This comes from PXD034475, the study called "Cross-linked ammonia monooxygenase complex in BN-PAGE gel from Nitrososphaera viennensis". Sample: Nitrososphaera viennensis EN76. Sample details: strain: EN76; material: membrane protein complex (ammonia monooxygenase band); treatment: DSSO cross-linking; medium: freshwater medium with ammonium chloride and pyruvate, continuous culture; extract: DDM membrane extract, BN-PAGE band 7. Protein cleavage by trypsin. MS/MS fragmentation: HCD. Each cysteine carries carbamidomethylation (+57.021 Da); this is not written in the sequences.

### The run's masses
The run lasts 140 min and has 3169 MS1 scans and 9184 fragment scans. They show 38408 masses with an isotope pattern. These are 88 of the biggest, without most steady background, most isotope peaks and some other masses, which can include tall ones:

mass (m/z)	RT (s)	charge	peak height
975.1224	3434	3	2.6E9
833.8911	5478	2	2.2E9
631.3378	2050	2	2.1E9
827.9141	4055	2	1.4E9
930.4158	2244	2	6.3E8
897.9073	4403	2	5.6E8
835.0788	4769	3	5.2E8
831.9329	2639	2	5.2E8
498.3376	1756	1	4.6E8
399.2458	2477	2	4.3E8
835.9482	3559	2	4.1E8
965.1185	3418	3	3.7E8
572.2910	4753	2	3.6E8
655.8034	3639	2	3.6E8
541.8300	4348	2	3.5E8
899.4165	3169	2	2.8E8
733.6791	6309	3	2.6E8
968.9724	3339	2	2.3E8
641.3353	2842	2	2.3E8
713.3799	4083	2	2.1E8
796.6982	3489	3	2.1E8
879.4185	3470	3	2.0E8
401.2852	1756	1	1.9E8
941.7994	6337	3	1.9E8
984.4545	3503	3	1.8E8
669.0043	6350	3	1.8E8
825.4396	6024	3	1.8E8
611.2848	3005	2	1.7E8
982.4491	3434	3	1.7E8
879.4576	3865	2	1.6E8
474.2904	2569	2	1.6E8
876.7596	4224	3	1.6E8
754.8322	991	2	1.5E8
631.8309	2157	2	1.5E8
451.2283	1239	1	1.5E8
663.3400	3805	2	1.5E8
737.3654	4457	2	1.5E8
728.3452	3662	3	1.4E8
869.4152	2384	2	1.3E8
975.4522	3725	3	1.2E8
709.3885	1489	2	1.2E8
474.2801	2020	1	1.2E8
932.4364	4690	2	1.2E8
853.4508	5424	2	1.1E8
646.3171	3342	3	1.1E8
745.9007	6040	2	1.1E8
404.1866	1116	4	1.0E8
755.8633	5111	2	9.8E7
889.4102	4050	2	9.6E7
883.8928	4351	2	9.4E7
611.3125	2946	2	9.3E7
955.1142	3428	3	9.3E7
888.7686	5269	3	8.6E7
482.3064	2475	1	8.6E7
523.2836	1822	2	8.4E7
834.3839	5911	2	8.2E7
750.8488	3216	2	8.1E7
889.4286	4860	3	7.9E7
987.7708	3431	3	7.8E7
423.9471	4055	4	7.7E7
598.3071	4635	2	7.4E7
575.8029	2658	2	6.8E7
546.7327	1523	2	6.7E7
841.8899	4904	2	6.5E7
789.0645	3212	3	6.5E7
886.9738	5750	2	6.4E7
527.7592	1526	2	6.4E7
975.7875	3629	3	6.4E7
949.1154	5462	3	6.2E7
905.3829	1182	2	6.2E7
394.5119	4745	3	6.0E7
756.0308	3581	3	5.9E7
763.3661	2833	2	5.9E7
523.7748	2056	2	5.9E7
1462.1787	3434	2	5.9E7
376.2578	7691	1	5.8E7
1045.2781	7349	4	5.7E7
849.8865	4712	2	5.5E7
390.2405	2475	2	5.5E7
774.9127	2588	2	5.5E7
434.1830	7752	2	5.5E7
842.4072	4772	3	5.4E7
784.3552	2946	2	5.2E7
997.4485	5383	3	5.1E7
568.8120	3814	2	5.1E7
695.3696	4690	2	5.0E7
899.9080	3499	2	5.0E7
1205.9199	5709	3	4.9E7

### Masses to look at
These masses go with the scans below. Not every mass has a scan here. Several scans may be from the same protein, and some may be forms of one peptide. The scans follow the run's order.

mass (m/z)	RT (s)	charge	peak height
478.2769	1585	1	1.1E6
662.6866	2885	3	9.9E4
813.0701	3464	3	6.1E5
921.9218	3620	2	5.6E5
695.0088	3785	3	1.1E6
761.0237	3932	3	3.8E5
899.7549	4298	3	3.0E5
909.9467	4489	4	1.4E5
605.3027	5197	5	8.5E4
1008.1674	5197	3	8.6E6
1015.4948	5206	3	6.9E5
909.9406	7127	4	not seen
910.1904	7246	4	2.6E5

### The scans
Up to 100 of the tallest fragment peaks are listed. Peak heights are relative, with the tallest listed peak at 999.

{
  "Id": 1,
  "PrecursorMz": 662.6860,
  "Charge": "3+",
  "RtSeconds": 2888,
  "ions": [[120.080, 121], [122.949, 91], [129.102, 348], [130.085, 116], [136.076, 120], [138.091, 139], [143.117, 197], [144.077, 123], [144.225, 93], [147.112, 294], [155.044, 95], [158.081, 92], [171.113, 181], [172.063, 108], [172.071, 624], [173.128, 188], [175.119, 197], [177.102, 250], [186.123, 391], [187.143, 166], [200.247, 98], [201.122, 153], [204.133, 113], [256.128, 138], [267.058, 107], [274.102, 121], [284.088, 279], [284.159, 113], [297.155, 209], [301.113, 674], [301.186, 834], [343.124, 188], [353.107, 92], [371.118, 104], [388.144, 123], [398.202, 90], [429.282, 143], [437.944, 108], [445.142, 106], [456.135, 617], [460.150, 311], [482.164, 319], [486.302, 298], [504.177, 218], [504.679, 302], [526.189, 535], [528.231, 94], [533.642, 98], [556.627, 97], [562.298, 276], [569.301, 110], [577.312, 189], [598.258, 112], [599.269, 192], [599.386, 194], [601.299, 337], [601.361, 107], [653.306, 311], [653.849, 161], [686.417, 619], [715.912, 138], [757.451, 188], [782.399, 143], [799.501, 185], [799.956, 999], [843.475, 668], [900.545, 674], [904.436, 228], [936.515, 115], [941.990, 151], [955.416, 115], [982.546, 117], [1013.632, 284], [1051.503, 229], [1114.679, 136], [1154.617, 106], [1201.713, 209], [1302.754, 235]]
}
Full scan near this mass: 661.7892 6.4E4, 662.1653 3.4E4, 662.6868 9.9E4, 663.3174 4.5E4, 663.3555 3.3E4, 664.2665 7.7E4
Peptide matches:
1) NGESPAQTSTITISIGKPGK - 99%
Peak annotations:
mz,ion
147.112,y1+
204.133,y2+
301.186,y3+
429.282,y4+
486.302,y5+
599.386,y6+
686.417,y7+
799.501,y8+
900.545,y9+
1013.632,y10+
1114.679,y11+
1201.713,y12+
601.361,y12++
1302.754,y13+
715.912,y14++
799.956,y16++
843.475,y17++
172.071,b2+
301.113,b3+
388.144,b4+
129.102,y1-H2O+
130.085,y1-NH3+
186.123,y2-H2O+
284.159,y3-NH3+
155.044,b2-NH3+
284.088,b3-NH3+
371.118,b4-NH3+
955.416,b10-H2O+
144.077,a2+
143.117,int IG-CO
171.113,int IG
173.128,int IS-CO
201.122,int IS
256.128,int SPA
274.102,int GES
297.155,int PAQ
398.202,int PAQT

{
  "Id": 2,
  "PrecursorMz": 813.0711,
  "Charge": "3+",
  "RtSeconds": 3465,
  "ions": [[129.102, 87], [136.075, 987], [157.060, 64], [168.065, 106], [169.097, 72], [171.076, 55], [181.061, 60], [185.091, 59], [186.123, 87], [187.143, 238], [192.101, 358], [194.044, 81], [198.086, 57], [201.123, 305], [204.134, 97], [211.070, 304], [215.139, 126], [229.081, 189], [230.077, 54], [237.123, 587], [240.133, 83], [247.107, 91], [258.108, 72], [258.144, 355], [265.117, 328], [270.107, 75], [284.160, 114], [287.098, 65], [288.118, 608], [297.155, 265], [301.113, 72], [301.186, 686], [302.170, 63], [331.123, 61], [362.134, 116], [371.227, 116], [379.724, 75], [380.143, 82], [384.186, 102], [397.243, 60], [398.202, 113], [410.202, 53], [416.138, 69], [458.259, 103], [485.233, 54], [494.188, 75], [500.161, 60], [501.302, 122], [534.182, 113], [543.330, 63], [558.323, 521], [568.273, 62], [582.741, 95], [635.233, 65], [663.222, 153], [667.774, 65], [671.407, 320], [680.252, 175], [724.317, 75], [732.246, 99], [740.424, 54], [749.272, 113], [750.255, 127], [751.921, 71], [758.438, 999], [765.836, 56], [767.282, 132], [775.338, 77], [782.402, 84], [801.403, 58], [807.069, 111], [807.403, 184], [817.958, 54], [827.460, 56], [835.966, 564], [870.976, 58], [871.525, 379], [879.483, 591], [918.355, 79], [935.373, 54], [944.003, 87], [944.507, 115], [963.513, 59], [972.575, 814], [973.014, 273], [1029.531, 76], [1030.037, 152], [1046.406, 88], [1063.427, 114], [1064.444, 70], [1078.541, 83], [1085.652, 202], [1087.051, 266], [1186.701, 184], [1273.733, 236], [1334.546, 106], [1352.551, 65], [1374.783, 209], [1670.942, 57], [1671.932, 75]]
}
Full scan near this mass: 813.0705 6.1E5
Peptide matches:
1) YTDNGESPAQTSTITISIGK[+72.0211]PGK - 75%
Peak annotations:
mz,ion
204.134,y2+
301.186,y3+
501.302,y4+
558.323,y5+
671.407,y6+
758.438,y7+
379.724,y7++
871.525,y8+
972.575,y9+
1085.652,y10+
543.330,y10++
1186.701,y11+
1273.733,y12+
1374.783,y13+
751.921,y14++
1670.942,y16+
835.966,y16++
879.483,y17++
944.003,y18++
1029.531,y20++
1087.051,y21++
265.117,b2+
380.143,b3+
494.188,b4+
680.252,b6+
767.282,b7+
935.373,b9+
1063.427,b10+
1352.551,b13+
129.102,y1-H2O+
186.123,y2-H2O+
284.160,y3-NH3+
740.424,y7-H2O+
827.460,y16-NH3++
870.976,y17-NH3++
963.513,y19-H2O++
1078.541,y21-NH3++
247.107,b2-H2O+
362.134,b3-H2O+
534.182,b5-NH3+
663.222,b6-NH3+
749.272,b7-H2O+
750.255,b7-NH3+
1046.406,b10-NH3+
1334.546,b13-H2O+
237.123,a2+
807.069,p-H2O+++
807.403,p-NH3+++
169.097,int PA
185.091,int SP
187.143,int TI-CO
201.123,int IS
215.139,int TI
230.077,int DN
258.144,int GK[+72.0211]
287.098,int DNG
297.155,int PAQ
301.113,int NGE
302.170,int STI
331.123,int TDN
371.227,int IGK[+72.0211]
384.186,int SPAQ
398.202,int PAQT
416.138,int DNGE
458.259,int SIGK[+72.0211]
485.233,int PAQTS
136.075,immonium Y
944.507,y18++ iso1
1030.037,y20++ iso1
1671.932,y16+ iso1

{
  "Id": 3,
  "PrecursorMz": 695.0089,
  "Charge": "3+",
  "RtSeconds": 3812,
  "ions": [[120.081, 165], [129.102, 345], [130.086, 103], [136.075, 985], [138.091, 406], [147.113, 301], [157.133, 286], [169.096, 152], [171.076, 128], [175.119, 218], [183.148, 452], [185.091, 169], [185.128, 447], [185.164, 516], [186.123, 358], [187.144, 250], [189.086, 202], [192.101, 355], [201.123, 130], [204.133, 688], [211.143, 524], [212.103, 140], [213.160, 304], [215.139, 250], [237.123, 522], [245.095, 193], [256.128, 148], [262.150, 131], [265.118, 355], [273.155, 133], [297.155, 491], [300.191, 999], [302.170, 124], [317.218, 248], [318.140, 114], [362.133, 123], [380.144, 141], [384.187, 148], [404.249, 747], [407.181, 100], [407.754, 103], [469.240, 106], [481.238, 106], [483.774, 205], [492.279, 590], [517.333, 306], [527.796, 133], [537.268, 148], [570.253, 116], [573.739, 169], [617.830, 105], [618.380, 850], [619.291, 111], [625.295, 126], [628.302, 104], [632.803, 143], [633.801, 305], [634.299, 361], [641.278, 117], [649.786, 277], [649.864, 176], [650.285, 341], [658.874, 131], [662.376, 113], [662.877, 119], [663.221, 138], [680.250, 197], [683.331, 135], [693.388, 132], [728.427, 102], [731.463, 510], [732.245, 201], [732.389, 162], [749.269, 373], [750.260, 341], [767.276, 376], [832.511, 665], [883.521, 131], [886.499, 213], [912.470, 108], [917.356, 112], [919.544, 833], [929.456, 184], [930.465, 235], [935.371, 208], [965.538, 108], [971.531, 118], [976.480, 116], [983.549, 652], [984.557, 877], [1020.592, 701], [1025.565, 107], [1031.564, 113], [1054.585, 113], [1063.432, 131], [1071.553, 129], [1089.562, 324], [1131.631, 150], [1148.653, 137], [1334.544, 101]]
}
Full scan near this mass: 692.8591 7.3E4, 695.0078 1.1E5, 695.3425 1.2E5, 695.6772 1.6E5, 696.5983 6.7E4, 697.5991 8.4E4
Peptide matches:
1) YTDNGESPAQTSTITISIGK - 99%
Peak annotations:
mz,ion
147.113,y1+
204.133,y2+
317.218,y3+
404.249,y4+
517.333,y5+
618.380,y6+
731.463,y7+
832.511,y8+
919.544,y9+
1020.592,y10+
1148.653,y11+
658.874,y13++
265.118,b2+
380.144,b3+
680.250,b6+
767.276,b7+
935.371,b9+
1063.432,b10+
129.102,y1-H2O+
130.086,y1-NH3+
186.123,y2-H2O+
300.191,y3-NH3+
407.754,y8-H2O++
1131.631,y11-NH3+
649.864,y13-H2O++
693.388,y14-H2O++
362.133,b3-H2O+
663.221,b6-NH3+
749.269,b7-H2O+
750.260,b7-NH3+
917.356,b9-H2O+
1334.544,b13-H2O+
237.123,a2+
169.096,int PA
171.076,int TS-H2O
185.091,int SP
187.144,int TI-CO
189.086,int TS
201.123,int IS
215.139,int TI
256.128,int SPA
297.155,int PAQ
302.170,int STI
384.187,int SPAQ
136.075,immonium Y

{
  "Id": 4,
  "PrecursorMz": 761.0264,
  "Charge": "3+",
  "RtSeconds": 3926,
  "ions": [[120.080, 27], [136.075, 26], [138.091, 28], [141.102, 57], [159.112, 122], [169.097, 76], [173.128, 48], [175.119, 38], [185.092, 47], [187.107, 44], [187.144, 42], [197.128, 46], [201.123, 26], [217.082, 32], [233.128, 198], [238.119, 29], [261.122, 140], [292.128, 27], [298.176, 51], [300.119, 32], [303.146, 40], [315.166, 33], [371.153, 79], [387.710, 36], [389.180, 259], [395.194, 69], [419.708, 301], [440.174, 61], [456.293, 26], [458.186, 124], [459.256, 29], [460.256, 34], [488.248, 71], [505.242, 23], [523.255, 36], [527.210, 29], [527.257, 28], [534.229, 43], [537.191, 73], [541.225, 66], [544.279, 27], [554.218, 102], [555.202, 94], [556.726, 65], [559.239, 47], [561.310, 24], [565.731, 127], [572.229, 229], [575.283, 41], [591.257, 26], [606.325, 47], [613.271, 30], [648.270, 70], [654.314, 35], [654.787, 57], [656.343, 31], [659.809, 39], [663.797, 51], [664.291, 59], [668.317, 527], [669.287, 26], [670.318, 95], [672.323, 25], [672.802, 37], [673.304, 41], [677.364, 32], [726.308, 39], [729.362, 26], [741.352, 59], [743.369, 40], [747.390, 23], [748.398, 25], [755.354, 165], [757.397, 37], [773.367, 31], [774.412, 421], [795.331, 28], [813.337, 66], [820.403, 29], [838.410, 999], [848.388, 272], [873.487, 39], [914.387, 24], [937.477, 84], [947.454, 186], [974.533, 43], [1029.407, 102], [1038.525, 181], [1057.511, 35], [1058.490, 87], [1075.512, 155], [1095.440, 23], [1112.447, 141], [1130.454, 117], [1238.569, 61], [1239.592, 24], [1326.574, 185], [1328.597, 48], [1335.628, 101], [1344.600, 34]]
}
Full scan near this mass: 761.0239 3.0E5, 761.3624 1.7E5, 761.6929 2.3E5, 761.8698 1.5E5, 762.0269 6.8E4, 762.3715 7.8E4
Peptide matches:
1) PSADSNPGSTDTITVPAFQM[+15.9949]TK - 99%
Peak annotations:
mz,ion
395.194,y3+
523.255,y4+
670.318,y5+
741.352,y6+
838.410,y7+
419.708,y7++
937.477,y8+
1038.525,y9+
185.092,b2+
371.153,b4+
458.186,b5+
572.229,b6+
669.287,b7+
726.308,b8+
813.337,b9+
914.387,b10+
1029.407,b11+
1130.454,b12+
1344.600,b14+
459.256,y4-CH4SO+
505.242,y4-H2O+
606.325,y5-CH4SO+
774.412,y7-CH4SO+
820.403,y7-H2O+
387.710,y7-CH4SO++
974.533,y9-CH4SO+
947.454,y18-NH3++
238.119,b3-H2O+
440.174,b5-H2O+
554.218,b6-H2O+
555.202,b6-NH3+
795.331,b9-H2O+
1112.447,b12-H2O+
1326.574,b14-H2O+
755.354,p-NH3+++
141.102,int PA-CO
169.097,int PA
173.128,int TV-CO
197.128,int VP
201.123,int TV
217.082,int TD
298.176,int TVP
591.257,int PAFQM[+15.9949]
120.080,immonium F

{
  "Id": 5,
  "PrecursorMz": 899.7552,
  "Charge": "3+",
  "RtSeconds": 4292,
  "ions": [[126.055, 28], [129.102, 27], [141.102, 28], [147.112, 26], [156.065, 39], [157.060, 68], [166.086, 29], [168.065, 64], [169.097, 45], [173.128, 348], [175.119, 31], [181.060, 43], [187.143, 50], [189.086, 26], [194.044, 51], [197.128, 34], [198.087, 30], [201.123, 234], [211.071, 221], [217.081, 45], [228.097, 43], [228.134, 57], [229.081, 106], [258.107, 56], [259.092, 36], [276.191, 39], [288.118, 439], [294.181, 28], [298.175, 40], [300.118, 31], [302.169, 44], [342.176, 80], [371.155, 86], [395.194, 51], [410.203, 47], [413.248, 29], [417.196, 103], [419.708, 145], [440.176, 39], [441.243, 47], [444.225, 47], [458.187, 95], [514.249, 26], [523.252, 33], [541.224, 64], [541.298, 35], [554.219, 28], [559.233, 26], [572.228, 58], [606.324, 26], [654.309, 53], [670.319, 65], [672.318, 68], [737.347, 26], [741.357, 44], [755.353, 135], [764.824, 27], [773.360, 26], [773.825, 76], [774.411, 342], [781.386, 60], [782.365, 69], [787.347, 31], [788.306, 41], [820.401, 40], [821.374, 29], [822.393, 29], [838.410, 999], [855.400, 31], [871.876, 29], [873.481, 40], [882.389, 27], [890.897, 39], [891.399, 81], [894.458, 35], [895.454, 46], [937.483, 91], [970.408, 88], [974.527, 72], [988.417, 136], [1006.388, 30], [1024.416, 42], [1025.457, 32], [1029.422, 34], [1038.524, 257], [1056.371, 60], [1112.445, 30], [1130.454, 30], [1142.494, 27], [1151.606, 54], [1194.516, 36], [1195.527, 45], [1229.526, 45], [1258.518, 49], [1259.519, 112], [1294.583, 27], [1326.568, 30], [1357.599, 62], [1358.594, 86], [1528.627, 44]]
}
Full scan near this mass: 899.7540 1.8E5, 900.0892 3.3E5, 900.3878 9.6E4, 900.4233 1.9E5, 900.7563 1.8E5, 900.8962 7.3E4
Relative to scan 4, this peptide measures about 416.19 Da heavier. The peaks in common include that scan's y3+, y4+, y5+, y6+, y7+, y7++, y8+ and y9+. Shifted by that mass: scan 4's b4+ to 787.347 (b8+ here), b6+ to 988.417 (b10+ here), b8+ to 1142.494 (b12+ here), b9+ to 1229.526 (b13+ here).
Peptide matches:
1) TVTDPSADSNPGSTDTITVPAFQM[+15.9949]TK - 99%
Peak annotations:
mz,ion
147.112,y1+
395.194,y3+
523.252,y4+
670.319,y5+
741.357,y6+
838.410,y7+
419.708,y7++
937.483,y8+
1038.524,y9+
1151.606,y10+
201.123,b2+
302.169,b3+
417.196,b4+
514.249,b5+
672.318,b7+
787.347,b8+
988.417,b10+
1142.494,b12+
1229.526,b13+
129.102,y1-H2O+
606.324,y5-CH4SO+
774.411,y7-CH4SO+
820.401,y7-H2O+
873.481,y8-CH4SO+
974.527,y9-CH4SO+
654.309,b7-H2O+
970.408,b10-H2O+
1528.627,b16-H2O+
173.128,a2+
141.102,int PA-CO
169.097,int PA
189.086,int ST
197.128,int VP
217.081,int TD
298.175,int TVP
300.118,int DPS
371.155,int DPSA
444.225,int PAFQ
458.187,int PSADS
559.233,int PGSTDT
572.228,int PSADSN

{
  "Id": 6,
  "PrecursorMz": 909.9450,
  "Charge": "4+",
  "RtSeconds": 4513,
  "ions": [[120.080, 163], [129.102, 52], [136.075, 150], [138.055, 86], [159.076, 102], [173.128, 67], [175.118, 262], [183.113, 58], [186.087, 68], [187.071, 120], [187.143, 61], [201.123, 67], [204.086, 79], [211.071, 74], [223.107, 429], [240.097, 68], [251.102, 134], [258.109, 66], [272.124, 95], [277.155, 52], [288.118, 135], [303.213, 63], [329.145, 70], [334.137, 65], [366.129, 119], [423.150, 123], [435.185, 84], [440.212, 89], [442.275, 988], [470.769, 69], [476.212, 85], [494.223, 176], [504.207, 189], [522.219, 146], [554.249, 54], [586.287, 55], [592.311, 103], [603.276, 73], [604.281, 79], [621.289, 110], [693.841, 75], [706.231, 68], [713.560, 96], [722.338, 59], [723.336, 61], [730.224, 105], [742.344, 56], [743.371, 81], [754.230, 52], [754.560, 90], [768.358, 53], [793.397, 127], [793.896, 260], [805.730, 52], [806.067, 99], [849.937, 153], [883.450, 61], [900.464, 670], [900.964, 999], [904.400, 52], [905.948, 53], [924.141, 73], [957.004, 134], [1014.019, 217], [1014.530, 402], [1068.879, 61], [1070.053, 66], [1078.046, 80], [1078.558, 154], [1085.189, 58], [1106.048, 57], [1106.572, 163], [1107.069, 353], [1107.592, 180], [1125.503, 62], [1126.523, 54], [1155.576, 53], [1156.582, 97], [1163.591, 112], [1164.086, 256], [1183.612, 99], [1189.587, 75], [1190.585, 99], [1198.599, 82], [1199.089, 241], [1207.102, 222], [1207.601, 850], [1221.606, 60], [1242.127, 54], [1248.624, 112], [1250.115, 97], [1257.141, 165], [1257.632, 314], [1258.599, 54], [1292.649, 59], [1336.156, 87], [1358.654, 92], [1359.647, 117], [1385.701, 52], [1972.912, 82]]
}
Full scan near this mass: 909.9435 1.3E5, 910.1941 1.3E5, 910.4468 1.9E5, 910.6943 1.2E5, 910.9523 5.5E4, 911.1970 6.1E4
Peptide matches:
1) SYDGVVTSSASAVSNGQNITITVSDQDLNRDPAVR - 99%
Peak annotations:
mz,ion
175.118,y1+
442.275,y4+
470.769,y8++
1183.612,y10+
592.311,y10++
793.397,y14++
849.937,y15++
900.464,y16++
957.004,y17++
1014.019,y18++
1078.046,y19++
1106.572,y20++
1163.591,y21++
1207.102,y22++
251.102,b2+
366.129,b3+
423.150,b4+
522.219,b5+
621.289,b6+
722.338,b7+
1125.503,b12+
1198.599,y22-NH3++
504.207,b5-H2O+
603.276,b6-H2O+
223.107,a2+
494.223,a5+
272.124,int DGV
435.185,int YDGV
136.075,immonium Y
900.964,y16++ iso1
1107.069,y20++ iso1
1164.086,y21++ iso1

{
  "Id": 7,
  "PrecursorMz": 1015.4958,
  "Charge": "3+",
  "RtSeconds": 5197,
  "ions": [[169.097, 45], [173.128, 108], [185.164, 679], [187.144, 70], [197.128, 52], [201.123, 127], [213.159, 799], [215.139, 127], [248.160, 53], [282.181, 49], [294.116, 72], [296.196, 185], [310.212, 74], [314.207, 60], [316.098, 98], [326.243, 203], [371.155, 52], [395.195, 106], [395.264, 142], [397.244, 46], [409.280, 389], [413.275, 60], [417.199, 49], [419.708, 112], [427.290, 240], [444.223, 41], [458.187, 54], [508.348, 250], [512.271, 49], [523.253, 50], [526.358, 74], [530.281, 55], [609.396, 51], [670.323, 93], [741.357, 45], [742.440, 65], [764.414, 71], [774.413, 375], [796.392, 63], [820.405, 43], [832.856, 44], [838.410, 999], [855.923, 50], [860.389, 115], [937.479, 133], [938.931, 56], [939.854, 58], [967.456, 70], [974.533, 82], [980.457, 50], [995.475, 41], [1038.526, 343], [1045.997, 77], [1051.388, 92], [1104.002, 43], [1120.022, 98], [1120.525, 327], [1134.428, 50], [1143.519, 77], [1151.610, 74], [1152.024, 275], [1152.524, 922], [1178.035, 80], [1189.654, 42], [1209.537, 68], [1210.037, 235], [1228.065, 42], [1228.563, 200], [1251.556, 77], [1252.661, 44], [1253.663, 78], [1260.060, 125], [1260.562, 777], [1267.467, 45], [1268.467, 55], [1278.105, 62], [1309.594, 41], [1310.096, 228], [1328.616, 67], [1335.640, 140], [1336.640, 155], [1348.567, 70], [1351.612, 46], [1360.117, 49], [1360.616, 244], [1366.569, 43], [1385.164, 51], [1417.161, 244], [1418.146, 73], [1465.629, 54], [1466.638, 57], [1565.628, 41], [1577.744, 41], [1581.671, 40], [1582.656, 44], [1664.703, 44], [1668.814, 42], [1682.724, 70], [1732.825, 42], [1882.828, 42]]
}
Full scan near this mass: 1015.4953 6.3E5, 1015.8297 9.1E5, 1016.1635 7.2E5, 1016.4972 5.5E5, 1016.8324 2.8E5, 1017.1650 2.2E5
Against scan 5, this peptide measures about 347.22 Da heavier. The peaks in common include that scan's y4+, y5+, y6+, y7+, y7++, y8+, y9+ and y10+.
Peptide matches:
1) VILTVTDPSADSNPGSTDTITVPAFQM[+15.9949]TK with a sodium ion in place of a proton (+21.982 Da) (unlocalised) - 90%
Peak annotations:
mz,ion
248.160,y2+
395.195,y3+
523.253,y4+
670.323,y5+
741.357,y6+
838.410,y7+
419.708,y7++
937.479,y8+
1038.526,y9+
1151.610,y10+
1252.661,y11+
1577.744,y14+
1152.024,y22++
1209.537,y23++
1260.060,y24++
1309.594,y25++
1360.117,y26++
213.159,b2+
326.243,b3+
427.290,b4+
526.358,b5+
774.413,y7-CH4SO+
820.405,y7-H2O+
974.533,y9-CH4SO+
1120.022,y22-CH4SO++
1143.519,y22-NH3++
1228.065,y24-CH4SO++
1251.556,y24-NH3++
1351.612,y26-NH3++
409.280,b4-H2O+
508.348,b5-H2O+
609.396,b6-H2O+
185.164,a2+
169.097,int PA
173.128,int TV-CO
187.144,int LT-CO
197.128,int VP
201.123,int TV
215.139,int LT
296.196,int LTV-H2O
314.207,int LTV
371.155,int DPSA
417.199,int TVTD
444.223,int PAFQ
458.187,int PSADS

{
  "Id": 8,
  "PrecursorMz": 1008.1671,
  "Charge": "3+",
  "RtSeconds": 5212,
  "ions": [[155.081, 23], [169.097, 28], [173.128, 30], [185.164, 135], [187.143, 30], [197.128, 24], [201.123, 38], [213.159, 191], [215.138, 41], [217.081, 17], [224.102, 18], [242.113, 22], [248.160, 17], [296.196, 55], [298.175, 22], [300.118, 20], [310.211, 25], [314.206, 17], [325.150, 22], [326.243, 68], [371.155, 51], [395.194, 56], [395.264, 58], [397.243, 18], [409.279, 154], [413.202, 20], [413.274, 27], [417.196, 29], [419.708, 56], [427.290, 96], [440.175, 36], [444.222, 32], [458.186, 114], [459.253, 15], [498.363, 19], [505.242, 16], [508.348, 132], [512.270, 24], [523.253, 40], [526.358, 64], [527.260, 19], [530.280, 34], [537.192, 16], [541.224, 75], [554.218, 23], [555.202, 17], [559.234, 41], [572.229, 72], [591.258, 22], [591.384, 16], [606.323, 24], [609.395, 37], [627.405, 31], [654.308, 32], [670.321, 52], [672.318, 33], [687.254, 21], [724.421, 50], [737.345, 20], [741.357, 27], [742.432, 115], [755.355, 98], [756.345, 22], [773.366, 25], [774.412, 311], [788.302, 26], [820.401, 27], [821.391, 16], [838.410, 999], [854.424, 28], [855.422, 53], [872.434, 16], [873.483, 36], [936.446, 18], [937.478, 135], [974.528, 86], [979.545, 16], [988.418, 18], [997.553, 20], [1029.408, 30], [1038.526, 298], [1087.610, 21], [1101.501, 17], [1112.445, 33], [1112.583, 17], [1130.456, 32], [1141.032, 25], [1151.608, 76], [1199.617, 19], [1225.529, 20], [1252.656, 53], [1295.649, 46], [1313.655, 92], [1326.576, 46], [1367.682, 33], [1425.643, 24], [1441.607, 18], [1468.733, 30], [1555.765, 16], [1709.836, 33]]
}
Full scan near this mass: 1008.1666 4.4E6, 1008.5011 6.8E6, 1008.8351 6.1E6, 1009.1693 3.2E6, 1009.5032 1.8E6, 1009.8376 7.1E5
Relative to scan 7, the neutral mass is about 21.99 Da lighter. Recurring here: scan 7's y5+, y6+, y7+, y7++, y8+, y9+, y10+ and y11+. Moved by the same mass, divided by the ion's charge: scan 7's y14+ to 1555.765, y22++ to 1141.032.
Peptide matches:
1) VILTVTDPSADSNPGSTDTITVPAFQM[+15.9949]TK - 99%
Peak annotations:
mz,ion
248.160,y2+
395.194,y3+
523.253,y4+
670.321,y5+
741.357,y6+
838.410,y7+
419.708,y7++
937.478,y8+
1038.526,y9+
1151.608,y10+
1252.656,y11+
1367.682,y12+
1468.733,y13+
1555.765,y14+
1709.836,y16+
855.422,y16++
1141.032,y22++
213.159,b2+
326.243,b3+
427.290,b4+
526.358,b5+
627.405,b6+
742.432,b7+
997.553,b10+
1112.583,b11+
1199.617,b12+
1313.655,b13+
459.253,y4-CH4SO+
505.242,y4-H2O+
606.323,y5-CH4SO+
774.412,y7-CH4SO+
820.401,y7-H2O+
821.391,y7-NH3+
873.483,y8-CH4SO+
974.528,y9-CH4SO+
1087.610,y10-CH4SO+
409.279,b4-H2O+
508.348,b5-H2O+
609.395,b6-H2O+
724.421,b7-H2O+
979.545,b10-H2O+
1295.649,b13-H2O+
185.164,a2+
498.363,a5+
155.081,int PG
169.097,int PA
173.128,int TV-CO
187.143,int LT-CO
197.128,int VP
201.123,int TV
215.138,int LT
217.081,int TD
224.102,int PGS-H2O
242.113,int PGS
296.196,int LTV-H2O
298.175,int TVP
300.118,int DPS
314.206,int LTV
371.155,int DPSA
413.202,int VTDP
417.196,int TVTD
444.222,int PAFQ
458.186,int PSADS
559.234,int PGSTDT
572.229,int PSADSN
591.258,int PAFQM[+15.9949]

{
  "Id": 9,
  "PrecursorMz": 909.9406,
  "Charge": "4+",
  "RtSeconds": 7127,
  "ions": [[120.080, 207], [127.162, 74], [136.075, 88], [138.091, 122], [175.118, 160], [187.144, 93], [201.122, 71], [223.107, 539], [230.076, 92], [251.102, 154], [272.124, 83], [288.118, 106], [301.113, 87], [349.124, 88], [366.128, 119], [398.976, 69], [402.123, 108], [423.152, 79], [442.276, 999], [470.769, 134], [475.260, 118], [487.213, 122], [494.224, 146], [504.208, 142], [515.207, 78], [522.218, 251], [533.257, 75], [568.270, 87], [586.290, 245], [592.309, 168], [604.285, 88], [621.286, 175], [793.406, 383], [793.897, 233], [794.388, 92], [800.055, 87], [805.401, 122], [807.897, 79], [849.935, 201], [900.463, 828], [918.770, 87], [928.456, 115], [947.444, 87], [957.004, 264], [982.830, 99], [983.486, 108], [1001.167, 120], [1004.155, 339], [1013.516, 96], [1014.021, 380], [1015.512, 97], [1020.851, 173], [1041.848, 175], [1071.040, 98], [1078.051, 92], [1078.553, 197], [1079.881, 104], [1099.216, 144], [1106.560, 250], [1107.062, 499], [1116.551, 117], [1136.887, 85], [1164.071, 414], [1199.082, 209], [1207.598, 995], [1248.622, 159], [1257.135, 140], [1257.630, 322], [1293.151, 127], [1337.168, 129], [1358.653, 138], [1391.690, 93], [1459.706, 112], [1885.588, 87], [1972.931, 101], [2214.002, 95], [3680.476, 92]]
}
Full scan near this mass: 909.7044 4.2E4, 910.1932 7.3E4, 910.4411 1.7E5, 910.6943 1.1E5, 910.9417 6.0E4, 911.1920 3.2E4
Same precursor as scan 6, but 44 min later. Shared peaks include that scan's y8++, y10++, y15++, y16++, y17++, y18++, y19++ and y20++.
Peptide matches:
1) SYDGVVTSSASAVSNGQNITITVSDQDLNRDPAVR - 90%
Peak annotations:
mz,ion
175.118,y1+
442.276,y4+
470.769,y8++
592.309,y10++
849.935,y15++
900.463,y16++
957.004,y17++
1014.021,y18++
1078.051,y19++
1106.560,y20++
251.102,b2+
366.128,b3+
423.152,b4+
522.218,b5+
621.286,b6+
504.208,b5-H2O+
223.107,a2+
494.224,a5+
272.124,int DGV
136.075,immonium Y
1078.553,y19++ iso1
1107.062,y20++ iso1

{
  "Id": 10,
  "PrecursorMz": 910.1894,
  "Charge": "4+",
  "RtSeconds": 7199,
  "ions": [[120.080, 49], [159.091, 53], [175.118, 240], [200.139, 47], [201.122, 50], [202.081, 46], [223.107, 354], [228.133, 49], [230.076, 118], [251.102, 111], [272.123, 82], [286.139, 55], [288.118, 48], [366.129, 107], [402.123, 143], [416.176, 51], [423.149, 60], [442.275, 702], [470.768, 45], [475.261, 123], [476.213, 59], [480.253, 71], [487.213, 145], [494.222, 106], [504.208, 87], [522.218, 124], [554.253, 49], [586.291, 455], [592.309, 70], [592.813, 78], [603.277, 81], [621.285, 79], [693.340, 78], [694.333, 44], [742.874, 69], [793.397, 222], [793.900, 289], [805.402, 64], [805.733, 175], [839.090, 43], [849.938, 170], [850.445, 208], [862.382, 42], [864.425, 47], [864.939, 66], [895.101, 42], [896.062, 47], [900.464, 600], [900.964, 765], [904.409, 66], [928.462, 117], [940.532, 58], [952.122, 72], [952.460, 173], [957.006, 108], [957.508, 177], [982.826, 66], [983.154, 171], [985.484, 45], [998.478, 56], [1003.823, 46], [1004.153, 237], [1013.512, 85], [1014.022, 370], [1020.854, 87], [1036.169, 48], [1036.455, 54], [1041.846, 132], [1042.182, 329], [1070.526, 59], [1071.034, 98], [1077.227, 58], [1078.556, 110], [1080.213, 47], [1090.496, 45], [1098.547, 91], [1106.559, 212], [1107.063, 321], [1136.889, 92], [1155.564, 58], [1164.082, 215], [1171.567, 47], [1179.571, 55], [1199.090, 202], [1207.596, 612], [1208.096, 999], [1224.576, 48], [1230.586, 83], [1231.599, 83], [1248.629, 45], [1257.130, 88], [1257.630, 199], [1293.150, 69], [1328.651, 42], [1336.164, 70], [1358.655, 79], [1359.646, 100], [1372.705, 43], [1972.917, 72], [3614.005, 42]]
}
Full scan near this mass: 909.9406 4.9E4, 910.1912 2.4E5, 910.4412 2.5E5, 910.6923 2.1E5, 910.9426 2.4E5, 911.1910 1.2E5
Relative to scan 6, this peptide measures about 0.98 Da heavier. Shared peaks include that scan's y8++, y10++, y14++, y15++, y16++, y17++, y18++ and y20++. Shifted by that mass, divided by the ion's charge: scan 6's y21++ to 1164.082, y22++ to 1207.596.
Peptide matches:
1) SYDGVVTSSASAVSN[+0.9840]GQNITITVSDQDLNRDPAVR - 80%
2) SYDGVVTSSASAVSNGQ[+0.9840]NITITVSDQDLNRDPAVR - 15%
Peak annotations for the leading candidate:
mz,ion
175.118,y1+
442.275,y4+
940.532,y8+
470.768,y8++
592.309,y10++
693.340,y12++
742.874,y13++
793.397,y14++
849.938,y15++
900.464,y16++
957.006,y17++
1014.022,y18++
1106.559,y20++
1164.082,y21++
1207.596,y22++
805.402,y22+++
1257.130,y23++
1336.164,y25++
251.102,b2+
366.129,b3+
423.149,b4+
522.218,b5+
621.285,b6+
1224.576,b13+
1155.564,y21-NH3++
1199.090,y22-NH3++
504.208,b5-H2O+
603.277,b6-H2O+
1036.455,b11-H2O+
223.107,a2+
494.222,a5+
272.123,int DGV
592.813,y10++ iso1
793.900,y14++ iso1
805.733,y22+++ iso1
850.445,y15++ iso1
900.964,y16++ iso1
957.508,y17++ iso1
1107.063,y20++ iso1
1208.096,y22++ iso1
1257.630,y23++ iso1

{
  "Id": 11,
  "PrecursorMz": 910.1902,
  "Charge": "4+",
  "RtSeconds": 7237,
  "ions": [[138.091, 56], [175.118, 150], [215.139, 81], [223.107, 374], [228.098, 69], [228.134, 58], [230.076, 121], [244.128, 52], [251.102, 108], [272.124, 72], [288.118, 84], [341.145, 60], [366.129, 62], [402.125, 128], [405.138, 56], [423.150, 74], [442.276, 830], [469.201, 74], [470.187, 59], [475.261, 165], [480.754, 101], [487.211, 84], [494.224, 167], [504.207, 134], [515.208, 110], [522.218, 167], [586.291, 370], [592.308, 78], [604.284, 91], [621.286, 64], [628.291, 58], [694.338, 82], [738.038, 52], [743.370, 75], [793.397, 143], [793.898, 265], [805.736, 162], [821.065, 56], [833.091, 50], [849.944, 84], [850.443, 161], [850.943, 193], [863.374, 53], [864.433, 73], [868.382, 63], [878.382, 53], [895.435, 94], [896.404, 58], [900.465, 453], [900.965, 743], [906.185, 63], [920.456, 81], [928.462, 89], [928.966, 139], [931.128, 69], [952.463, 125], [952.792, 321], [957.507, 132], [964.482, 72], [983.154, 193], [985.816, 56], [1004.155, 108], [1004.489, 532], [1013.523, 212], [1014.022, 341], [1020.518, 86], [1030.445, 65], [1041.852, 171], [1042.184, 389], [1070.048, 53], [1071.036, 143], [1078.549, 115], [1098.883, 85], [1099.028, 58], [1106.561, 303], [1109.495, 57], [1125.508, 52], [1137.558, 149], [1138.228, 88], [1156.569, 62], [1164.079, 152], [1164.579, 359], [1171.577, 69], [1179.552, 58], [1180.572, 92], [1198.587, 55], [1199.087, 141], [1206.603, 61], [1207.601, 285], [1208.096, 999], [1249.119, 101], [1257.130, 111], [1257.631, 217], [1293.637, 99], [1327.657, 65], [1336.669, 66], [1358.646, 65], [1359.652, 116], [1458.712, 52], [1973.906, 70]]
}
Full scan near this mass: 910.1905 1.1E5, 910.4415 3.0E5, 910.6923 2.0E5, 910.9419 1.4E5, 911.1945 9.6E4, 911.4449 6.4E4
Compared with scan 6, this peptide measures about 0.98 Da heavier. The peaks in common include that scan's y1+, y4+, y10++, y14++, y15++, y16++, y18++ and y20++. Shifted by that mass, divided by the ion's charge: scan 6's y21++ to 1164.079, y22++ to 1207.601.
Peptide matches:
1) SYDGVVTSSASAVSN[+0.9840]GQNITITVSDQDLNRDPAVR - 95%
Peak annotations:
mz,ion
175.118,y1+
442.276,y4+
592.308,y10++
793.397,y14++
849.944,y15++
900.465,y16++
1014.022,y18++
1106.561,y20++
1164.079,y21++
1207.601,y22++
1257.130,y23++
1458.712,y28++
251.102,b2+
366.129,b3+
423.150,b4+
522.218,b5+
621.286,b6+
896.404,b9+
1125.508,b12+
1198.587,y22-H2O++
1199.087,y22-NH3++
1327.657,y25-NH3++
405.138,b4-H2O+
504.207,b5-H2O+
878.382,b9-H2O+
223.107,a2+
494.224,a5+
272.124,int DGV
793.898,y14++ iso1
850.443,y15++ iso1
850.943,y15++ iso2
900.965,y16++ iso1
1164.579,y21++ iso1
1257.631,y23++ iso1

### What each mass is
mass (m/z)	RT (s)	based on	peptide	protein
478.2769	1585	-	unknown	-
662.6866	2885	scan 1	NGESPAQTSTITISIGKPGK	Uncharacterized protein (A0A060HS03)
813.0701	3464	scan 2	YTDNGESPAQTSTITISIGK[+72.0211]PGK (uncertain)	Uncharacterized protein (A0A060HS03), if the peptide is right
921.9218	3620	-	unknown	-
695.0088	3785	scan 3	YTDNGESPAQTSTITISIGK	Uncharacterized protein (A0A060HS03)
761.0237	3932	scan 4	PSADSNPGSTDTITVPAFQM[+15.9949]TK	Uncharacterized protein (A0A060HS03)
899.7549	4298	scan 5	TVTDPSADSNPGSTDTITVPAFQM[+15.9949]TK	Uncharacterized protein (A0A060HS03)
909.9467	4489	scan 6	SYDGVVTSSASAVSNGQNITITVSDQDLNRDPAVR	Uncharacterized protein (A0A060HS03)
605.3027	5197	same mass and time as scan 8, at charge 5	VILTVTDPSADSNPGSTDTITVPAFQM[+15.9949]TK	Uncharacterized protein (A0A060HS03)
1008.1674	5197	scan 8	VILTVTDPSADSNPGSTDTITVPAFQM[+15.9949]TK	Uncharacterized protein (A0A060HS03)
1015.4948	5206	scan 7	VILTVTDPSADSNPGSTDTITVPAFQM[+15.9949]TK with a sodium ion in place of a proton (+21.982 Da) (unlocalised)	Uncharacterized protein (A0A060HS03)
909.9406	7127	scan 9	SYDGVVTSSASAVSNGQNITITVSDQDLNRDPAVR	Uncharacterized protein (A0A060HS03)
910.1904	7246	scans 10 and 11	SYDGVVTSSASAVSN[+0.9840]GQNITITVSDQDLNRDPAVR	Uncharacterized protein (A0A060HS03)

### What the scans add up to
- Scans 1, 3, 4, 5, 6, 7, 8, 9, 10 and 11: 6 peptides of Uncharacterized protein (NVIE_016740, A0A060HS03). These scans cover residues 574-596, 618-646 and 711-745 of its 1202 residues. Scan 2 may belong here too.